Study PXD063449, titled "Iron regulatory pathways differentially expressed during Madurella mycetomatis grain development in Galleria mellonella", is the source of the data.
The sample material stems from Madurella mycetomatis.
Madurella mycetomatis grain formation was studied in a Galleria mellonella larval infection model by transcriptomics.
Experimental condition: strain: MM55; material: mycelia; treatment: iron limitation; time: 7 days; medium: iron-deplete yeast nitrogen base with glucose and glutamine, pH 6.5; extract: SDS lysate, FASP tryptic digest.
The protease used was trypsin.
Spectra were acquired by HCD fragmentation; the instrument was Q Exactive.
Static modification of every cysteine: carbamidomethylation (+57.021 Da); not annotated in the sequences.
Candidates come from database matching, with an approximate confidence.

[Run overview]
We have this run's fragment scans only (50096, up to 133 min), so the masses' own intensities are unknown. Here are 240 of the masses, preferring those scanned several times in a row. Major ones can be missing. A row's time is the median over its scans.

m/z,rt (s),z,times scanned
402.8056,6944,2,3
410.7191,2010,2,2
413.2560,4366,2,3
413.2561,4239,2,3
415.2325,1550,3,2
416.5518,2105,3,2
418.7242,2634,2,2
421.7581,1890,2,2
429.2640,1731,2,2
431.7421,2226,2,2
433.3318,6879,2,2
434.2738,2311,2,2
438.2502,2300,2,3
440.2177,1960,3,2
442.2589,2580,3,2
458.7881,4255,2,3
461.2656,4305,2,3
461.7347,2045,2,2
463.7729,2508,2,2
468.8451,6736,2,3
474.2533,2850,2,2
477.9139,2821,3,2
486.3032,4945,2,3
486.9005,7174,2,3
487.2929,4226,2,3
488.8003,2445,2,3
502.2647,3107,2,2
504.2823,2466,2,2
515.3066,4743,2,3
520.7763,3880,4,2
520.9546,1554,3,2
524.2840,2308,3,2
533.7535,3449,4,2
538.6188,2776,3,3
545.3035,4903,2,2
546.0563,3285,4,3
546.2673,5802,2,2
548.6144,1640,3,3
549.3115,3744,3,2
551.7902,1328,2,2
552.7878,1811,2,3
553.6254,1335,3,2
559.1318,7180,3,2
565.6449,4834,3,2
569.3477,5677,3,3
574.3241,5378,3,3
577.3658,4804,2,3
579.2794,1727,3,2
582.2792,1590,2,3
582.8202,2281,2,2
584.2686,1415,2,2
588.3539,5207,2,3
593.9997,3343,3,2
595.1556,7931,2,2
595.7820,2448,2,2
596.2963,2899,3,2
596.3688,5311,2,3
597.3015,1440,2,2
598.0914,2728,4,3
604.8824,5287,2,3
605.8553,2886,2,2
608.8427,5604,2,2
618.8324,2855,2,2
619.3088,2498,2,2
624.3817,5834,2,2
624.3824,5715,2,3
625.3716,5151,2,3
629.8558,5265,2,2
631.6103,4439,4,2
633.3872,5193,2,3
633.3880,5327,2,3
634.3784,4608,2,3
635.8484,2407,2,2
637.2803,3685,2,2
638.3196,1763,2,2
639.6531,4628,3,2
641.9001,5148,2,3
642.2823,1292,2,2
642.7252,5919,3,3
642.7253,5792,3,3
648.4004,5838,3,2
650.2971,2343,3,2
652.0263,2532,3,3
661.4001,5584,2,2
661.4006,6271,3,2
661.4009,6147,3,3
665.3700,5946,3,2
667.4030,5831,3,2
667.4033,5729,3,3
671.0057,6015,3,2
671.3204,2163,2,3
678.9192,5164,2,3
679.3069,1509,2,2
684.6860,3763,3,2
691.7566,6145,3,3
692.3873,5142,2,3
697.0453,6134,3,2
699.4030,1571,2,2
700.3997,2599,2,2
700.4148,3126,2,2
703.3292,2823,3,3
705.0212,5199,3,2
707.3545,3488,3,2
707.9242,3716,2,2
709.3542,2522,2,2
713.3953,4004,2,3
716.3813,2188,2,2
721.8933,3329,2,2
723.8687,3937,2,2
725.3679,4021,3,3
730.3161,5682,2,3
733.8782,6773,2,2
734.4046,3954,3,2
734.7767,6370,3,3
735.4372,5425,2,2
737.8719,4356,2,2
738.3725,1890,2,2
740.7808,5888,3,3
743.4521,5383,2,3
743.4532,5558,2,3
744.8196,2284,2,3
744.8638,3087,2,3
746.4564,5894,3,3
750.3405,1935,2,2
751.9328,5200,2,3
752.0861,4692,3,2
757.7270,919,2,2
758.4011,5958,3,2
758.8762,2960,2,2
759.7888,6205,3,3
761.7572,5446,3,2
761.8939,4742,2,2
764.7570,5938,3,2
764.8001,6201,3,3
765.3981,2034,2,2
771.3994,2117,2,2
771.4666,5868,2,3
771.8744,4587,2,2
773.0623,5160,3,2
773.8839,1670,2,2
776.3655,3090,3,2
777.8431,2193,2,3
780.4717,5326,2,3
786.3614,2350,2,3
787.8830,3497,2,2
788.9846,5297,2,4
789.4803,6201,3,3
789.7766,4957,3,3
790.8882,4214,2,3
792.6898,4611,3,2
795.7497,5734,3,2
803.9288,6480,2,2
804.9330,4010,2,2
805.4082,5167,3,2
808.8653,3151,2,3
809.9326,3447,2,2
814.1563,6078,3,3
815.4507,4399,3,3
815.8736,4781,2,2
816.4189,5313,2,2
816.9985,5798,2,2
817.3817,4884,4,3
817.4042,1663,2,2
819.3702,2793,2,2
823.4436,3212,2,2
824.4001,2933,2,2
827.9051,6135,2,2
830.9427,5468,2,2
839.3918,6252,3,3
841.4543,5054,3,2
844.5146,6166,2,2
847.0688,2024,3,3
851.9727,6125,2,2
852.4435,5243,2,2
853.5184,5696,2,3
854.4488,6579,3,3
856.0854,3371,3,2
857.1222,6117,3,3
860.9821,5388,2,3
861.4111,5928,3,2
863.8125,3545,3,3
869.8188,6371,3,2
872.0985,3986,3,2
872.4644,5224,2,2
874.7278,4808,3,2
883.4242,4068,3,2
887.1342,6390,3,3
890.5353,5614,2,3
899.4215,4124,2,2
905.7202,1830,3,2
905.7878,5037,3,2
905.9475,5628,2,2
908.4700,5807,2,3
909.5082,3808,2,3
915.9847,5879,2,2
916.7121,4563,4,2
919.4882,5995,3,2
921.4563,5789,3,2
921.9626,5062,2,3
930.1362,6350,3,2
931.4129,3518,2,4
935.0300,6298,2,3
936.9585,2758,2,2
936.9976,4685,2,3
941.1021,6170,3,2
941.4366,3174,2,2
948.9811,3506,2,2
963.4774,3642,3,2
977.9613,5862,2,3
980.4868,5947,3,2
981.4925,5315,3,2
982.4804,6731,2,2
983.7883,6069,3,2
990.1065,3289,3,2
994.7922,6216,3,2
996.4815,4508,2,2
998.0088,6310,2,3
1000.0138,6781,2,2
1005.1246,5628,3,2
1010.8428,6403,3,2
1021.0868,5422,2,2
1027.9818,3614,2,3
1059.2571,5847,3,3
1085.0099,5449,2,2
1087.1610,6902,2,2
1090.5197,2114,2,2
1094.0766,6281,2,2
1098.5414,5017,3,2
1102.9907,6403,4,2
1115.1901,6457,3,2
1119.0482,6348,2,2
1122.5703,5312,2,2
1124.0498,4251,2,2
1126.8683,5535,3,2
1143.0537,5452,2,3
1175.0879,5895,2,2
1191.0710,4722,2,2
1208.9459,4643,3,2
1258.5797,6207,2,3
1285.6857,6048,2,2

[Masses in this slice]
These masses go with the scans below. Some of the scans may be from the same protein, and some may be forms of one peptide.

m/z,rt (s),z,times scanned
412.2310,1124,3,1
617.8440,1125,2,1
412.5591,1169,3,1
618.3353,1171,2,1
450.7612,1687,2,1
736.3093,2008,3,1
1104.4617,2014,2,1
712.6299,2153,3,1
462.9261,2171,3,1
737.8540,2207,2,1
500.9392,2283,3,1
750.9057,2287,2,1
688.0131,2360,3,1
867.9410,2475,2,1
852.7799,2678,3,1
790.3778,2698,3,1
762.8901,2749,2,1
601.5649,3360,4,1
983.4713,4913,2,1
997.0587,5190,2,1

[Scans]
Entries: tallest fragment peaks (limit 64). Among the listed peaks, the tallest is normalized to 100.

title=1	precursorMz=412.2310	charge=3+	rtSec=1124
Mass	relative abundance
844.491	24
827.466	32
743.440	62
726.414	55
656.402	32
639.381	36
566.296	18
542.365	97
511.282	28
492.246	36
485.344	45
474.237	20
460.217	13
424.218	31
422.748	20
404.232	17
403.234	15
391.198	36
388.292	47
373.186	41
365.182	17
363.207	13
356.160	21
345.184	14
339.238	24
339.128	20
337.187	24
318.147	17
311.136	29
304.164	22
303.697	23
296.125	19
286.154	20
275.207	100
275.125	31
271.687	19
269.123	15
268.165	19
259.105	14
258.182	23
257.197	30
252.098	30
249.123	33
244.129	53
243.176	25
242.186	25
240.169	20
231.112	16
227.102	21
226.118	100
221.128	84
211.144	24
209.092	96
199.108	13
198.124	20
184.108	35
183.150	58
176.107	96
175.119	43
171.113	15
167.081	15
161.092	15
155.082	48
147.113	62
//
Call: DKFTSNGPIKK [0.99]
Protein: Glutathione-dependent formaldehyde-activating enzyme (MMYC01_208086, A0A175VZ96)
Fragment ions: 275.207 is y2, 226.118 is b2-18, 542.365 is y5, 221.128 is int. FT-28, 743.440 is y7, 147.113 is y1, 183.150 is int. PI-28, 726.414 is y7-17, 244.129 is b2, 155.082 is int. GP, 388.292 is y3, 485.344 is y4, 373.186 is b3-18, 492.246 is b4, 639.381 is y6-17, 391.198 is b3, 249.123 is int. FT, 656.402 is y6, 827.466 is y8-17, 257.197 is y2-18, 242.186 is int. IK, 243.176 is y4^2, 211.144 is int. PI, 339.238 is int. PIK, 844.491 is y8, 258.182 is y2-17, 227.102 is b2-17, 422.748 is y8^2, 474.237 is b4-18, 271.687 is y5^2, 268.165 is int. GPI, 231.112 is int. FT-18, 269.123 is int. NGP, 259.105 is int. SNG, 363.207 is a3

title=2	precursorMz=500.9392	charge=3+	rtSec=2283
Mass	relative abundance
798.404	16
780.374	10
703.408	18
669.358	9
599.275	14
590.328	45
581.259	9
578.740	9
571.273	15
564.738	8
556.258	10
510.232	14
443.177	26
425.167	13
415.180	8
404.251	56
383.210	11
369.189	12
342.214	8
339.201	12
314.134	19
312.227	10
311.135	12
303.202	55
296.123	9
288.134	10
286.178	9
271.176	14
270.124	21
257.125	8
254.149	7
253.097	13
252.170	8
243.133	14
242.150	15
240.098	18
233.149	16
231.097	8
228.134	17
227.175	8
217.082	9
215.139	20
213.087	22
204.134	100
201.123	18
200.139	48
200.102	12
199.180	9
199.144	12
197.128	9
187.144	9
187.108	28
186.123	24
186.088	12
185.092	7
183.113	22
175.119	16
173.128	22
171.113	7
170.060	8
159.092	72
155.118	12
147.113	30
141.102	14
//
Call: NLKPDTEIWTVGK [0.99]
Protein: Glutathione-dependent formaldehyde-activating enzyme (MMYC01_208086, A0A175VZ96)
Fragment ions: 204.134 is y2, 159.092 is W immonium, 404.251 is y4, 303.202 is y3, 200.139 is a2, 590.328 is y5, 147.113 is y1, 187.108 is y2-17, 443.177 is int. PDTE, 186.123 is y2-18, 173.128 is int. TV-28, 213.087 is int. PD, 183.113 is int. TV-18, 270.124 is int. WT-18, 215.139 is int. EI-28, 314.134 is int. PDT, 201.123 is int. TV, 703.408 is y6, 228.134 is b2, 798.404 is b7, 243.133 is int. EI, 339.201 is b3-17, 556.258 is int. PDTEI, 288.134 is int. WT, 669.358 is b6, 296.123 is int. PDT-18, 217.082 is int. DT, 286.178 is y3-17, 231.097 is int. TE, 185.092 is int. PD-28

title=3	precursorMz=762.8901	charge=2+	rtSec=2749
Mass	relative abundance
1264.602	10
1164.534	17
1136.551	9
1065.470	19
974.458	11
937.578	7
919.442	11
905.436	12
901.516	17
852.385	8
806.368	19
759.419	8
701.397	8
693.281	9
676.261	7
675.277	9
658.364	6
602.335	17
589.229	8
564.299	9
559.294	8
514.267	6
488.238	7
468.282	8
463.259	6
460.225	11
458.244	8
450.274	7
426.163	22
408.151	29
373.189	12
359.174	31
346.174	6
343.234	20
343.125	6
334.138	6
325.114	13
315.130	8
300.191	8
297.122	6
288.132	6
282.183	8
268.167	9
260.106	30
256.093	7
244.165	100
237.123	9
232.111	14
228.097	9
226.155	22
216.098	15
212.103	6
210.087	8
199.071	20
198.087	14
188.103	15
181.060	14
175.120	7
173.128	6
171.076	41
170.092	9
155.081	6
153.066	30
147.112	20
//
Call: QSGSTYSLVCVVPK [0.99]
Protein: Glutathione-dependent formaldehyde-activating enzyme (MMYC01_208086, A0A175VZ96)
Fragment ions: 244.165 is y2, 359.174 is int. VCV, 226.155 is y2-18, 343.234 is y3, 147.112 is y1, 199.071 is b2-17, 1065.470 is b10-18, 806.368 is b8-18, 1164.534 is b11-18, 901.516 is y8, 602.335 is y5, 216.098 is b2, 188.103 is a2, 198.087 is b2-18, 905.436 is b9-18, 373.189 is int. LVC, 460.225 is int. SLVC, 693.281 is b7-18, 282.183 is int. SLV-18, 300.191 is int. SLV, 701.397 is y6, 458.244 is int. VCVV, 256.093 is b3-17, 343.125 is b4-17

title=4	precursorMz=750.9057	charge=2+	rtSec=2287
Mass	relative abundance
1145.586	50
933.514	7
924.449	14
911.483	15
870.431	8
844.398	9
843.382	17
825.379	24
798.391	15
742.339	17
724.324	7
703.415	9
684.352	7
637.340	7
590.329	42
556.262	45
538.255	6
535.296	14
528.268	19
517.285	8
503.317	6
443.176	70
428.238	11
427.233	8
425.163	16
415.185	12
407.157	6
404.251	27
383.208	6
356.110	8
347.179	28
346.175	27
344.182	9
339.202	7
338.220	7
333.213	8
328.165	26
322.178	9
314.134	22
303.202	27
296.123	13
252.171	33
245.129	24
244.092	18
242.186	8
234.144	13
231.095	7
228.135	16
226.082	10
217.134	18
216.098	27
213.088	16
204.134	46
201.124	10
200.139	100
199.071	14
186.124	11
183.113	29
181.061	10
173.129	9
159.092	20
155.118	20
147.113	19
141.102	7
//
The same neutral mass as scan 2, in a different charge state and at about the same time. The peaks in common include scan 2's b2, y1, y2, y3, y4, y5 and y6.
Call: NLKPDTEIWTVGK [0.99]
Protein: Glutathione-dependent formaldehyde-activating enzyme (MMYC01_208086, A0A175VZ96)
Fragment ions: 200.139 is a2, 443.176 is int. PDTE, 1145.586 is y10, 204.134 is y2, 556.262 is int. PDTEI, 590.329 is y5, 303.202 is y3, 404.251 is y4, 314.134 is int. PDT, 159.092 is W immonium, 147.113 is y1, 742.339 is int. PDTEIW, 228.135 is b2, 911.483 is b8, 296.123 is int. PDT-18, 186.124 is y2-18, 344.182 is int. TEI, 703.415 is y6, 338.220 is b3-18, 637.340 is y11^2, 339.202 is b3-17

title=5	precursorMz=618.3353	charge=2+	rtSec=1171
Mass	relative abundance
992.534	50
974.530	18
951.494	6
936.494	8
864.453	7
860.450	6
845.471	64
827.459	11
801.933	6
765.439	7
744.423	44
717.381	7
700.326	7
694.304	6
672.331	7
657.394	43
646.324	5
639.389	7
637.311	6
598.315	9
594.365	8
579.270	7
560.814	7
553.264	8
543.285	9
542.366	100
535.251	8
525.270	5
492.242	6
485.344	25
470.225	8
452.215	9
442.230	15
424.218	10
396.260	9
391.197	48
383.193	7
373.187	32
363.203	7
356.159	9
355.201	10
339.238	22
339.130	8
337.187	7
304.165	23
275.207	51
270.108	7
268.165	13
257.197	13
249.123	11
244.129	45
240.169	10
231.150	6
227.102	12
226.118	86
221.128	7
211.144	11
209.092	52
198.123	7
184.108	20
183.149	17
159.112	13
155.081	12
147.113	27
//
Relative to scan 1, the neutral mass is about 0.98 Da heavier. Shared peaks include that scan's b2, b3, b4, y1, y2, y4 and y5. Shifted by that mass: scan 1's y6 to 657.394, y7 to 744.423, y8 to 845.471.
Call: DKFTSN(+0.98)GPIKK [0.99]
Protein: Glutathione-dependent formaldehyde-activating enzyme (MMYC01_208086, A0A175VZ96)
Fragment ions: 542.366 is y5, 226.118 is b2-18, 845.471 is y8, 275.207 is y2, 992.534 is y9, 391.197 is b3, 244.129 is b2, 744.423 is y7, 657.394 is y6, 373.187 is b3-18, 147.113 is y1, 485.344 is y4, 339.238 is int. PIK, 974.530 is y9-18, 183.149 is int. PI-28, 257.197 is y2-18, 268.165 is int. GPI, 155.081 is int. GP, 227.102 is b2-17, 211.144 is int. PI, 827.459 is y8-18, 249.123 is int. FT, 396.260 is int. GPIK, 221.128 is int. FT-28, 383.193 is int. N(+0.98)GPI, 270.108 is int. N(+0.98)GP, 363.203 is a3, 579.270 is b5, 560.814 is y10^2, 694.304 is b6, 492.242 is b4

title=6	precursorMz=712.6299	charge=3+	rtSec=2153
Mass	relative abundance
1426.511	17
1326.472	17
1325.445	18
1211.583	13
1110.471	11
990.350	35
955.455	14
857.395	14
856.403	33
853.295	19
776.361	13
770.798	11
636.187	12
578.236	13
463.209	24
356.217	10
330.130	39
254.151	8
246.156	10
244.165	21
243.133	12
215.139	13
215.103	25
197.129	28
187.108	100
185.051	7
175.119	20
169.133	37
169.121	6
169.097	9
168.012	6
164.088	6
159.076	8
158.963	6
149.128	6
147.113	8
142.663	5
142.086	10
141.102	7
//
Call: DVDAPVITGYDHCDDCQR [0.99]
Protein: Glutathione-dependent formaldehyde-activating enzyme (MMYC01_208086, A0A175VZ96)
Fragment ions: 187.108 is a2, 330.130 is b3, 169.133 is int. PV-28, 990.350 is y7, 197.129 is int. PV, 215.103 is b2, 463.209 is y3, 175.119 is y1, 853.295 is y6, 1426.511 is y11, 215.139 is int. IT, 578.236 is y4, 169.097 is int. AP, 159.076 is int. TG, 141.102 is int. AP-28

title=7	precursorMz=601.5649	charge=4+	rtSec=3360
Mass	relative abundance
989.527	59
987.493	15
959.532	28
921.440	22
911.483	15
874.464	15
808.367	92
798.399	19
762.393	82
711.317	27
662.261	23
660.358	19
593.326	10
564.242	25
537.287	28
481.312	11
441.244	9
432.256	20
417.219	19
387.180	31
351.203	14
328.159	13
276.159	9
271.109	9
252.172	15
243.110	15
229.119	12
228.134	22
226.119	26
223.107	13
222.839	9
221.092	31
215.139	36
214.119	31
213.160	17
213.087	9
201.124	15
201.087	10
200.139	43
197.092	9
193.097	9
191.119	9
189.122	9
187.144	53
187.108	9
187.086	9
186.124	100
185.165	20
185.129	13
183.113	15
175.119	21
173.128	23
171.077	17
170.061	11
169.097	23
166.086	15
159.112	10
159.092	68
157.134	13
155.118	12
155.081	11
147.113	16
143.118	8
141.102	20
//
Compared with scan 4, this peptide measures about 902.43 Da heavier. Recurring here: scan 4's b2, b8 and y1.
Call: NLKPDTEIWTVGKLPFCQEK [0.90]
Protein: Glutathione-dependent formaldehyde-activating enzyme (MMYC01_208086, A0A175VZ96)
Fragment ions: 808.367 is y6, 159.092 is W immonium, 200.139 is a2, 711.317 is y5, 564.242 is y4, 662.261 is int. PFCQE, 228.134 is b2, 921.440 is y7, 798.399 is b7, 147.113 is y1, 911.483 is b8, 276.159 is y2

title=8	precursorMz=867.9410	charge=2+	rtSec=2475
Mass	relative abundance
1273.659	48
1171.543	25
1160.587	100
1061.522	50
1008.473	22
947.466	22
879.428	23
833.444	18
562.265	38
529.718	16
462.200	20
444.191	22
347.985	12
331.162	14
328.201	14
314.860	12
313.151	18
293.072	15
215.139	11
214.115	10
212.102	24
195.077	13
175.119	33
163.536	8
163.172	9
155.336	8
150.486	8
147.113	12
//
Call: MTQTIVNNESSEILR [0.90]
Protein: Glutathione S-transferase omega-like 2 (MMYC01_204845, A0A175VYI3)
Fragment ions: 1160.587 is y10, 1061.522 is y9, 1273.659 is y11, 175.119 is y1, 947.466 is y8, 444.191 is b4-18, 462.200 is b4, 833.444 is y7, 313.151 is int. TQT-18, 331.162 is int. TQT, 215.139 is int. TI

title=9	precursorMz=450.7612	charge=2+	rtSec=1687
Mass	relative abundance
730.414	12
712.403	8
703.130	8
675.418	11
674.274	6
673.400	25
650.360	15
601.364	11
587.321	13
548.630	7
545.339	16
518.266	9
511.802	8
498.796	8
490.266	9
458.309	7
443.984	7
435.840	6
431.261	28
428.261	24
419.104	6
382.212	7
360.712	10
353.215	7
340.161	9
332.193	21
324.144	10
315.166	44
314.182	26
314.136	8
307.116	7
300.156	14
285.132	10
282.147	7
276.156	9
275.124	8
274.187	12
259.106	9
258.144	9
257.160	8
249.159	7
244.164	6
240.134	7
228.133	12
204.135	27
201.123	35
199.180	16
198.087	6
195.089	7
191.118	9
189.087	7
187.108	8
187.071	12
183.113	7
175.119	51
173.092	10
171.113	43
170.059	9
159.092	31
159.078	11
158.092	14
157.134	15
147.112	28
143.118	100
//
Call: GLEGIVQGK [0.99]
Protein: Prefoldin subunit 5 (MMYC01_210102, A0A175VPD9)
Fragment ions: 143.118 is a2, 315.166 is y3-17, 171.113 is b2, 147.112 is y1, 431.261 is y4, 204.135 is y2, 314.182 is y3-18, 332.193 is y3, 300.156 is b3, 730.414 is y7, 601.364 is y6, 712.403 is y7-18, 187.108 is y2-17, 282.147 is b3-18

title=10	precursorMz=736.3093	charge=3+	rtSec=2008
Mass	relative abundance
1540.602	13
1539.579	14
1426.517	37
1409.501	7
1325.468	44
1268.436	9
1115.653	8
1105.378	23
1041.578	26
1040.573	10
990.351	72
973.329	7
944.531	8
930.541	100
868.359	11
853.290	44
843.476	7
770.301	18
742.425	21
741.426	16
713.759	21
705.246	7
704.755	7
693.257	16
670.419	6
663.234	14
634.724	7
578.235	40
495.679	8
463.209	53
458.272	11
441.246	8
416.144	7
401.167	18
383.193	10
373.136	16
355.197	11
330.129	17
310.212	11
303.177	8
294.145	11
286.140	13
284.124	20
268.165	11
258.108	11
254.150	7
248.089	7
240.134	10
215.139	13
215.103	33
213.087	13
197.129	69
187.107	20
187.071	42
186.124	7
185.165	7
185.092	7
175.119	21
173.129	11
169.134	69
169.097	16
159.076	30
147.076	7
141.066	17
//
Compared with scan 6, the neutral mass is about 71.04 Da heavier. Shared peaks include scan 6's y1, y3, y4, y6, y7 and y11. Moved by the same mass: scan 6's b2 to 286.140 (b3 here), b3 to 401.167 (b4 here).
Call: ADVDAPVITGYDHCDDCQR [0.99]
Protein: Glutathione-dependent formaldehyde-activating enzyme (MMYC01_208086, A0A175VZ96)
Fragment ions: 990.351 is y7, 197.129 is int. PV, 169.134 is int. PV-28, 463.209 is y3, 853.290 is y6, 1325.468 is y10, 187.071 is b2, 578.235 is y4, 1426.517 is y11, 215.103 is int. DV, 159.076 is a2, 1105.378 is y8, 175.119 is y1, 713.759 is y11^2, 187.107 is int. DV-28, 284.124 is int. DAP, 401.167 is b4, 770.301 is y12^2, 330.129 is int. DVD, 169.097 is int. AP, 693.257 is y5, 663.234 is y10^2, 286.140 is b3, 215.139 is int. IT, 310.212 is int. PVI, 868.359 is y14^2, 268.165 is int. APV, 383.193 is int. VDAP, 1268.436 is y9, 303.177 is y2, 495.679 is y7^2, 973.329 is y7-17, 705.246 is y11-17^2, 704.755 is y11-18^2, 634.724 is y9^2

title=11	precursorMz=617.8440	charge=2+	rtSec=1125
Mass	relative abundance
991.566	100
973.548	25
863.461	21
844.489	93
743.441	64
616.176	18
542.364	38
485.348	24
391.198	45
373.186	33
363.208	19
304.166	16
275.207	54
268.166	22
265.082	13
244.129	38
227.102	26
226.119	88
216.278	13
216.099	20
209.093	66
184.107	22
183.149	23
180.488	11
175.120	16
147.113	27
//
The same neutral mass as scan 1, at another charge and at about the same time. Recurring here: scan 1's b2, b3, y1, y2, y4, y5, y7 and y8.
Call: DKFTSNGPIKK [0.99]
Protein: Glutathione-dependent formaldehyde-activating enzyme (MMYC01_208086, A0A175VZ96)
Fragment ions: 991.566 is y9, 844.489 is y8, 226.119 is b2-18, 743.441 is y7, 275.207 is y2, 391.198 is b3, 542.364 is y5, 244.129 is b2, 373.186 is b3-18, 147.113 is y1, 227.102 is b2-17, 973.548 is y9-18, 485.348 is y4, 268.166 is int. GPI

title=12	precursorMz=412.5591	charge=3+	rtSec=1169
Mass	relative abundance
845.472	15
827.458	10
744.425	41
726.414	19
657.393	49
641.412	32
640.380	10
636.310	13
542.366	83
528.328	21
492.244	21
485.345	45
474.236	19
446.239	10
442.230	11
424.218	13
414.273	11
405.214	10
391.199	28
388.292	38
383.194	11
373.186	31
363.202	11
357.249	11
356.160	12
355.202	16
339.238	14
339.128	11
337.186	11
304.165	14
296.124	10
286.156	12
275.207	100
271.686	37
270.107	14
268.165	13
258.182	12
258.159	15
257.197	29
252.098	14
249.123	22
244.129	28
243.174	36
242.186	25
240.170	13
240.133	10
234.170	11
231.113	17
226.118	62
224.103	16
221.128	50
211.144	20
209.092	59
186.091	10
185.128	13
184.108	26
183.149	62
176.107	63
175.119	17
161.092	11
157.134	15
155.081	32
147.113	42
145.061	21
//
Same neutral mass as scan 5, at another charge and at about the same time. Recurring here: scan 5's b4, y1, y2, y4, y5, y6, y7 and y8.
Call: DKFTSN(+0.98)GPIKK [0.99]
Protein: Glutathione-dependent formaldehyde-activating enzyme (MMYC01_208086, A0A175VZ96)
Fragment ions: 275.207 is y2, 542.366 is y5, 183.149 is int. PI-28, 226.118 is b2-18, 221.128 is int. FT-28, 657.393 is y6, 485.345 is y4, 147.113 is y1, 744.425 is y7, 388.292 is y3, 271.686 is y5^2, 243.174 is y4^2, 155.081 is int. GP, 373.186 is b3-18, 257.197 is y2-18, 244.129 is b2, 391.199 is b3, 242.186 is int. IK, 249.123 is int. FT, 492.244 is b4, 211.144 is int. PI, 474.236 is b4-18, 726.414 is y7-18, 231.113 is int. FT-18, 845.472 is y8, 270.107 is int. N(+0.98)GP, 339.238 is int. PIK, 268.165 is int. GPI, 258.182 is y2-17, 363.202 is a3, 383.194 is int. N(+0.98)GPI, 827.458 is y8-18

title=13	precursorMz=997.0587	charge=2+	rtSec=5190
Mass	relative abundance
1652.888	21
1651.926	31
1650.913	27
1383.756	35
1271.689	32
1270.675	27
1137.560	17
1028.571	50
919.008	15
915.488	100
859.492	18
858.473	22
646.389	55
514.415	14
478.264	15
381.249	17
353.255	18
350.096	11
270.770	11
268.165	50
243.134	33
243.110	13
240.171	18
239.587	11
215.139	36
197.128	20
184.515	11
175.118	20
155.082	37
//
Call: unknown

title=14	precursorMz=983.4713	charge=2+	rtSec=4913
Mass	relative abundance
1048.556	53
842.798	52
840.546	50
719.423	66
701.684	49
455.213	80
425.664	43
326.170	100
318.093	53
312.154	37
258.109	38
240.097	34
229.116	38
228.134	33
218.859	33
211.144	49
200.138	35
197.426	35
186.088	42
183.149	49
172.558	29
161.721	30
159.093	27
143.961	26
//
Call: unknown

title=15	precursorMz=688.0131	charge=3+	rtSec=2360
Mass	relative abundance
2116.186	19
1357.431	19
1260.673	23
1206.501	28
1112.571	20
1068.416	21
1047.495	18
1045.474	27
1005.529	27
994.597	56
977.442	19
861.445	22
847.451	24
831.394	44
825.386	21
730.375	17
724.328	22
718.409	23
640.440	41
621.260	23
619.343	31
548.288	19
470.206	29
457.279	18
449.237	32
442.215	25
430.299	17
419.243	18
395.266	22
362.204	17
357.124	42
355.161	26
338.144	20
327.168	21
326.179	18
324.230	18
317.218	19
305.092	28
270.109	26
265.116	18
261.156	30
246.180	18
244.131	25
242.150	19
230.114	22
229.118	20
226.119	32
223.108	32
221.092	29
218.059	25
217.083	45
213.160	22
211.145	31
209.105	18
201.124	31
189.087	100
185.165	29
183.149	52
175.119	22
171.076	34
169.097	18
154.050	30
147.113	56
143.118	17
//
Call: SECGSPIAHEPEGAPILAVK [0.90]
Protein: Glutathione-dependent formaldehyde-activating enzyme (MMYC01_208086, A0A175VZ96)
Fragment ions: 189.087 is a2, 147.113 is y1, 994.597 is y10, 217.083 is b2, 640.440 is y6, 226.119 is int. GAP, 470.206 is b9^2, 305.092 is int. CGS, 355.161 is int. PEGA, 1260.673 is y12, 395.266 is int. APIL, 338.144 is int. AHE, 317.218 is y3, 419.243 is int. PIAH, 246.180 is y2, 324.230 is int. PIL, 430.299 is y4

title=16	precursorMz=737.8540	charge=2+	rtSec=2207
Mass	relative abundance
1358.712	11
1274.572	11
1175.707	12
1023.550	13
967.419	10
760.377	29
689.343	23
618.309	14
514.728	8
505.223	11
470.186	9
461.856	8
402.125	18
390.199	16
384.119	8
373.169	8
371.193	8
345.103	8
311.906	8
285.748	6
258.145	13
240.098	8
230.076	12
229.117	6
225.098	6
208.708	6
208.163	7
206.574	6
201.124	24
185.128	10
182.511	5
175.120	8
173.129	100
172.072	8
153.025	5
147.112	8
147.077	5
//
Call: no confident match

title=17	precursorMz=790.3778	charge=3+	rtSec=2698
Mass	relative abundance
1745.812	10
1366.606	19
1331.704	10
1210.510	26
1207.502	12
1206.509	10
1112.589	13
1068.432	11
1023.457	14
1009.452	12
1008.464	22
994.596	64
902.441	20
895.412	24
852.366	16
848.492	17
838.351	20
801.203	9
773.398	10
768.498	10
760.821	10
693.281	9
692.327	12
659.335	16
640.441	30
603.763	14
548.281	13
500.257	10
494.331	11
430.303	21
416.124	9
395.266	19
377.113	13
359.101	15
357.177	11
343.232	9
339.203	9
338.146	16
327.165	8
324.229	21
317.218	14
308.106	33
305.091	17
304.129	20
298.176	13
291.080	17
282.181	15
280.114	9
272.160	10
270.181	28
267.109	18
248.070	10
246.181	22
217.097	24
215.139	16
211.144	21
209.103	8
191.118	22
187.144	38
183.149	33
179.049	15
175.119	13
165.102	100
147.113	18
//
Relative to scan 15, the neutral mass is about 307.09 Da heavier. Shared peaks include scan 15's y1, y2, y3, y4, y6 and y10.
Call: FCSECGSPIAHEPEGAPILAVK [0.90]
Protein: Glutathione-dependent formaldehyde-activating enzyme (MMYC01_208086, A0A175VZ96)
Fragment ions: 994.596 is y10, 308.106 is b2, 640.441 is y6, 246.181 is y2, 430.303 is y4, 147.113 is y1, 317.218 is y3, 768.498 is y8, 280.114 is a2

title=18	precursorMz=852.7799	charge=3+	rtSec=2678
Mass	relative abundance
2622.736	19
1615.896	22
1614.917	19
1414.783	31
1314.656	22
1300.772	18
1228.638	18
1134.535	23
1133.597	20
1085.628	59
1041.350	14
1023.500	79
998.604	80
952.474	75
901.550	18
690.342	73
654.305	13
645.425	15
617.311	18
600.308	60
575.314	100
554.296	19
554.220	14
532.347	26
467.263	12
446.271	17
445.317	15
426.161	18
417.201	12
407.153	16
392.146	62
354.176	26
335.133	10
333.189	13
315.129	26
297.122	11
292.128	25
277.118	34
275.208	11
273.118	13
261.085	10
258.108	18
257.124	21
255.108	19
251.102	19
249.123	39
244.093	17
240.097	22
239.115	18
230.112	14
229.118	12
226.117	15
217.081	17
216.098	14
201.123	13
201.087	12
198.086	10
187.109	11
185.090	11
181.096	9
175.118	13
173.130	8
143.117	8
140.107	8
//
Call: GSQQQGGEAVSLDTLSPQQLSAVKK [0.90]
Protein: Prefoldin subunit 5 (MMYC01_210102, A0A175VPD9)
Fragment ions: 998.604 is y9, 1085.628 is y10, 1414.783 is y13, 354.176 is int. PQQ, 532.347 is y5, 315.129 is int. GGEA, 240.097 is int. GEA-18, 1133.597 is y22-18^2, 1614.917 is y15, 554.296 is int. PQQLS, 255.108 is b3-18, 258.108 is int. GEA, 901.550 is y8, 244.093 is int. GGE, 645.425 is y6, 445.317 is y4, 273.118 is b3, 417.201 is int. SLDT, 467.263 is int. PQQL, 275.208 is y2

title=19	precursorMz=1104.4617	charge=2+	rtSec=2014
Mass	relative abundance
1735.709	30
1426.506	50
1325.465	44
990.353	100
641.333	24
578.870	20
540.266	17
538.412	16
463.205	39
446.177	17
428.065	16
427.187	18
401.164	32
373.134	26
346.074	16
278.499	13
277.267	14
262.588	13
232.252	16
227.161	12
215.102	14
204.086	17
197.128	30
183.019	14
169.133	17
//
Call: ADVDAPVITGYDHCDDCQR as its M+1 isotope [0.90]
Protein: Glutathione-dependent formaldehyde-activating enzyme (MMYC01_208086, A0A175VZ96)
Fragment ions: 990.353 is y7, 1426.506 is y11, 1325.465 is y10, 463.205 is y3, 401.164 is b4, 197.128 is int. PV, 1735.709 is y14, 446.177 is y3-17, 169.133 is int. PV-28, 215.102 is int. DV

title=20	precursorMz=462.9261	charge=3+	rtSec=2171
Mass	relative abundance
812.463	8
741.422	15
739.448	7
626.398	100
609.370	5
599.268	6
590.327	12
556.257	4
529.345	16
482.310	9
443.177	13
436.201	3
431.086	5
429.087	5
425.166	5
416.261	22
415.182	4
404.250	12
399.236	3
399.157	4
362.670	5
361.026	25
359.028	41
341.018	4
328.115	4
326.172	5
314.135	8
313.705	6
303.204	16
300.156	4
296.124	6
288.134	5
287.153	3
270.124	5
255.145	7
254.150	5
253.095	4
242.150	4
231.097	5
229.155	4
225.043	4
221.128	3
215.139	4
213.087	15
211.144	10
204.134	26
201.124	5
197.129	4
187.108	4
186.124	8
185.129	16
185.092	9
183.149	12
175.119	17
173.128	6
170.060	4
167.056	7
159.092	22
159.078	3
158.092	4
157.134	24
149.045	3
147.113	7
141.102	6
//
Compared with scan 2, this peptide measures about 114.04 Da lighter. The peaks in common include that scan's y1, y2, y3, y4 and y5.
Call: LKPDTEIWTVGK [0.80]
Protein: Glutathione-dependent formaldehyde-activating enzyme (MMYC01_208086, A0A175VZ96), if the peptide is right
Fragment ions: 204.134 is y2, 159.092 is W immonium, 303.204 is y3, 404.250 is y4, 590.327 is y5, 186.124 is y2-18, 147.113 is y1, 187.108 is y2-17, 287.153 is y5-17^2

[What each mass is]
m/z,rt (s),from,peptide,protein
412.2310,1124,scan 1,DKFTSNGPIKK,Glutathione-dependent formaldehyde-activating enzyme (A0A175VZ96)
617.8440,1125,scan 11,DKFTSNGPIKK,Glutathione-dependent formaldehyde-activating enzyme (A0A175VZ96)
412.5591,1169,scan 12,DKFTSN(+0.98)GPIKK,Glutathione-dependent formaldehyde-activating enzyme (A0A175VZ96)
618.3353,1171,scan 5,DKFTSN(+0.98)GPIKK,Glutathione-dependent formaldehyde-activating enzyme (A0A175VZ96)
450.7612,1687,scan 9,GLEGIVQGK,Prefoldin subunit 5 (A0A175VPD9)
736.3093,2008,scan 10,ADVDAPVITGYDHCDDCQR,Glutathione-dependent formaldehyde-activating enzyme (A0A175VZ96)
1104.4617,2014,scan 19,ADVDAPVITGYDHCDDCQR as its M+1 isotope,Glutathione-dependent formaldehyde-activating enzyme (A0A175VZ96)
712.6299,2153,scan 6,DVDAPVITGYDHCDDCQR,Glutathione-dependent formaldehyde-activating enzyme (A0A175VZ96)
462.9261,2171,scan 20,LKPDTEIWTVGK (uncertain),"Glutathione-dependent formaldehyde-activating enzyme (A0A175VZ96), if the peptide is right"
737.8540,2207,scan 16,unlabelled,-
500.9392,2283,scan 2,NLKPDTEIWTVGK,Glutathione-dependent formaldehyde-activating enzyme (A0A175VZ96)
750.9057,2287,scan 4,NLKPDTEIWTVGK,Glutathione-dependent formaldehyde-activating enzyme (A0A175VZ96)
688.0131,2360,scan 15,SECGSPIAHEPEGAPILAVK,Glutathione-dependent formaldehyde-activating enzyme (A0A175VZ96)
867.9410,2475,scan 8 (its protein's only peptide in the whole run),MTQTIVNNESSEILR,Glutathione S-transferase omega-like 2 (A0A175VYI3) (rests on one peptide)
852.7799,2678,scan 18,GSQQQGGEAVSLDTLSPQQLSAVKK,Prefoldin subunit 5 (A0A175VPD9)
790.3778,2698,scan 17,FCSECGSPIAHEPEGAPILAVK,Glutathione-dependent formaldehyde-activating enzyme (A0A175VZ96)
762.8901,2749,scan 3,QSGSTYSLVCVVPK,Glutathione-dependent formaldehyde-activating enzyme (A0A175VZ96)
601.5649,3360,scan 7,NLKPDTEIWTVGKLPFCQEK,Glutathione-dependent formaldehyde-activating enzyme (A0A175VZ96)
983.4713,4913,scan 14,unlabelled,-
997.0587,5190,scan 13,unlabelled,-

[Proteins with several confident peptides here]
- Scans 1, 2, 3, 4, 5, 6, 7, 10, 11, 12, 15, 17 and 19: 8 peptides of Glutathione-dependent formaldehyde-activating enzyme (MMYC01_208086, A0A175VZ96). These scans cover residues 16-59, 74-95 and 106-125 of its 135 residues. Scan 20 may belong here too.
- Scans 9 and 18: 2 peptides of Prefoldin subunit 5 (MMYC01_210102, A0A175VPD9). These scans cover residues 5-29 and 124-132 of its 161 residues.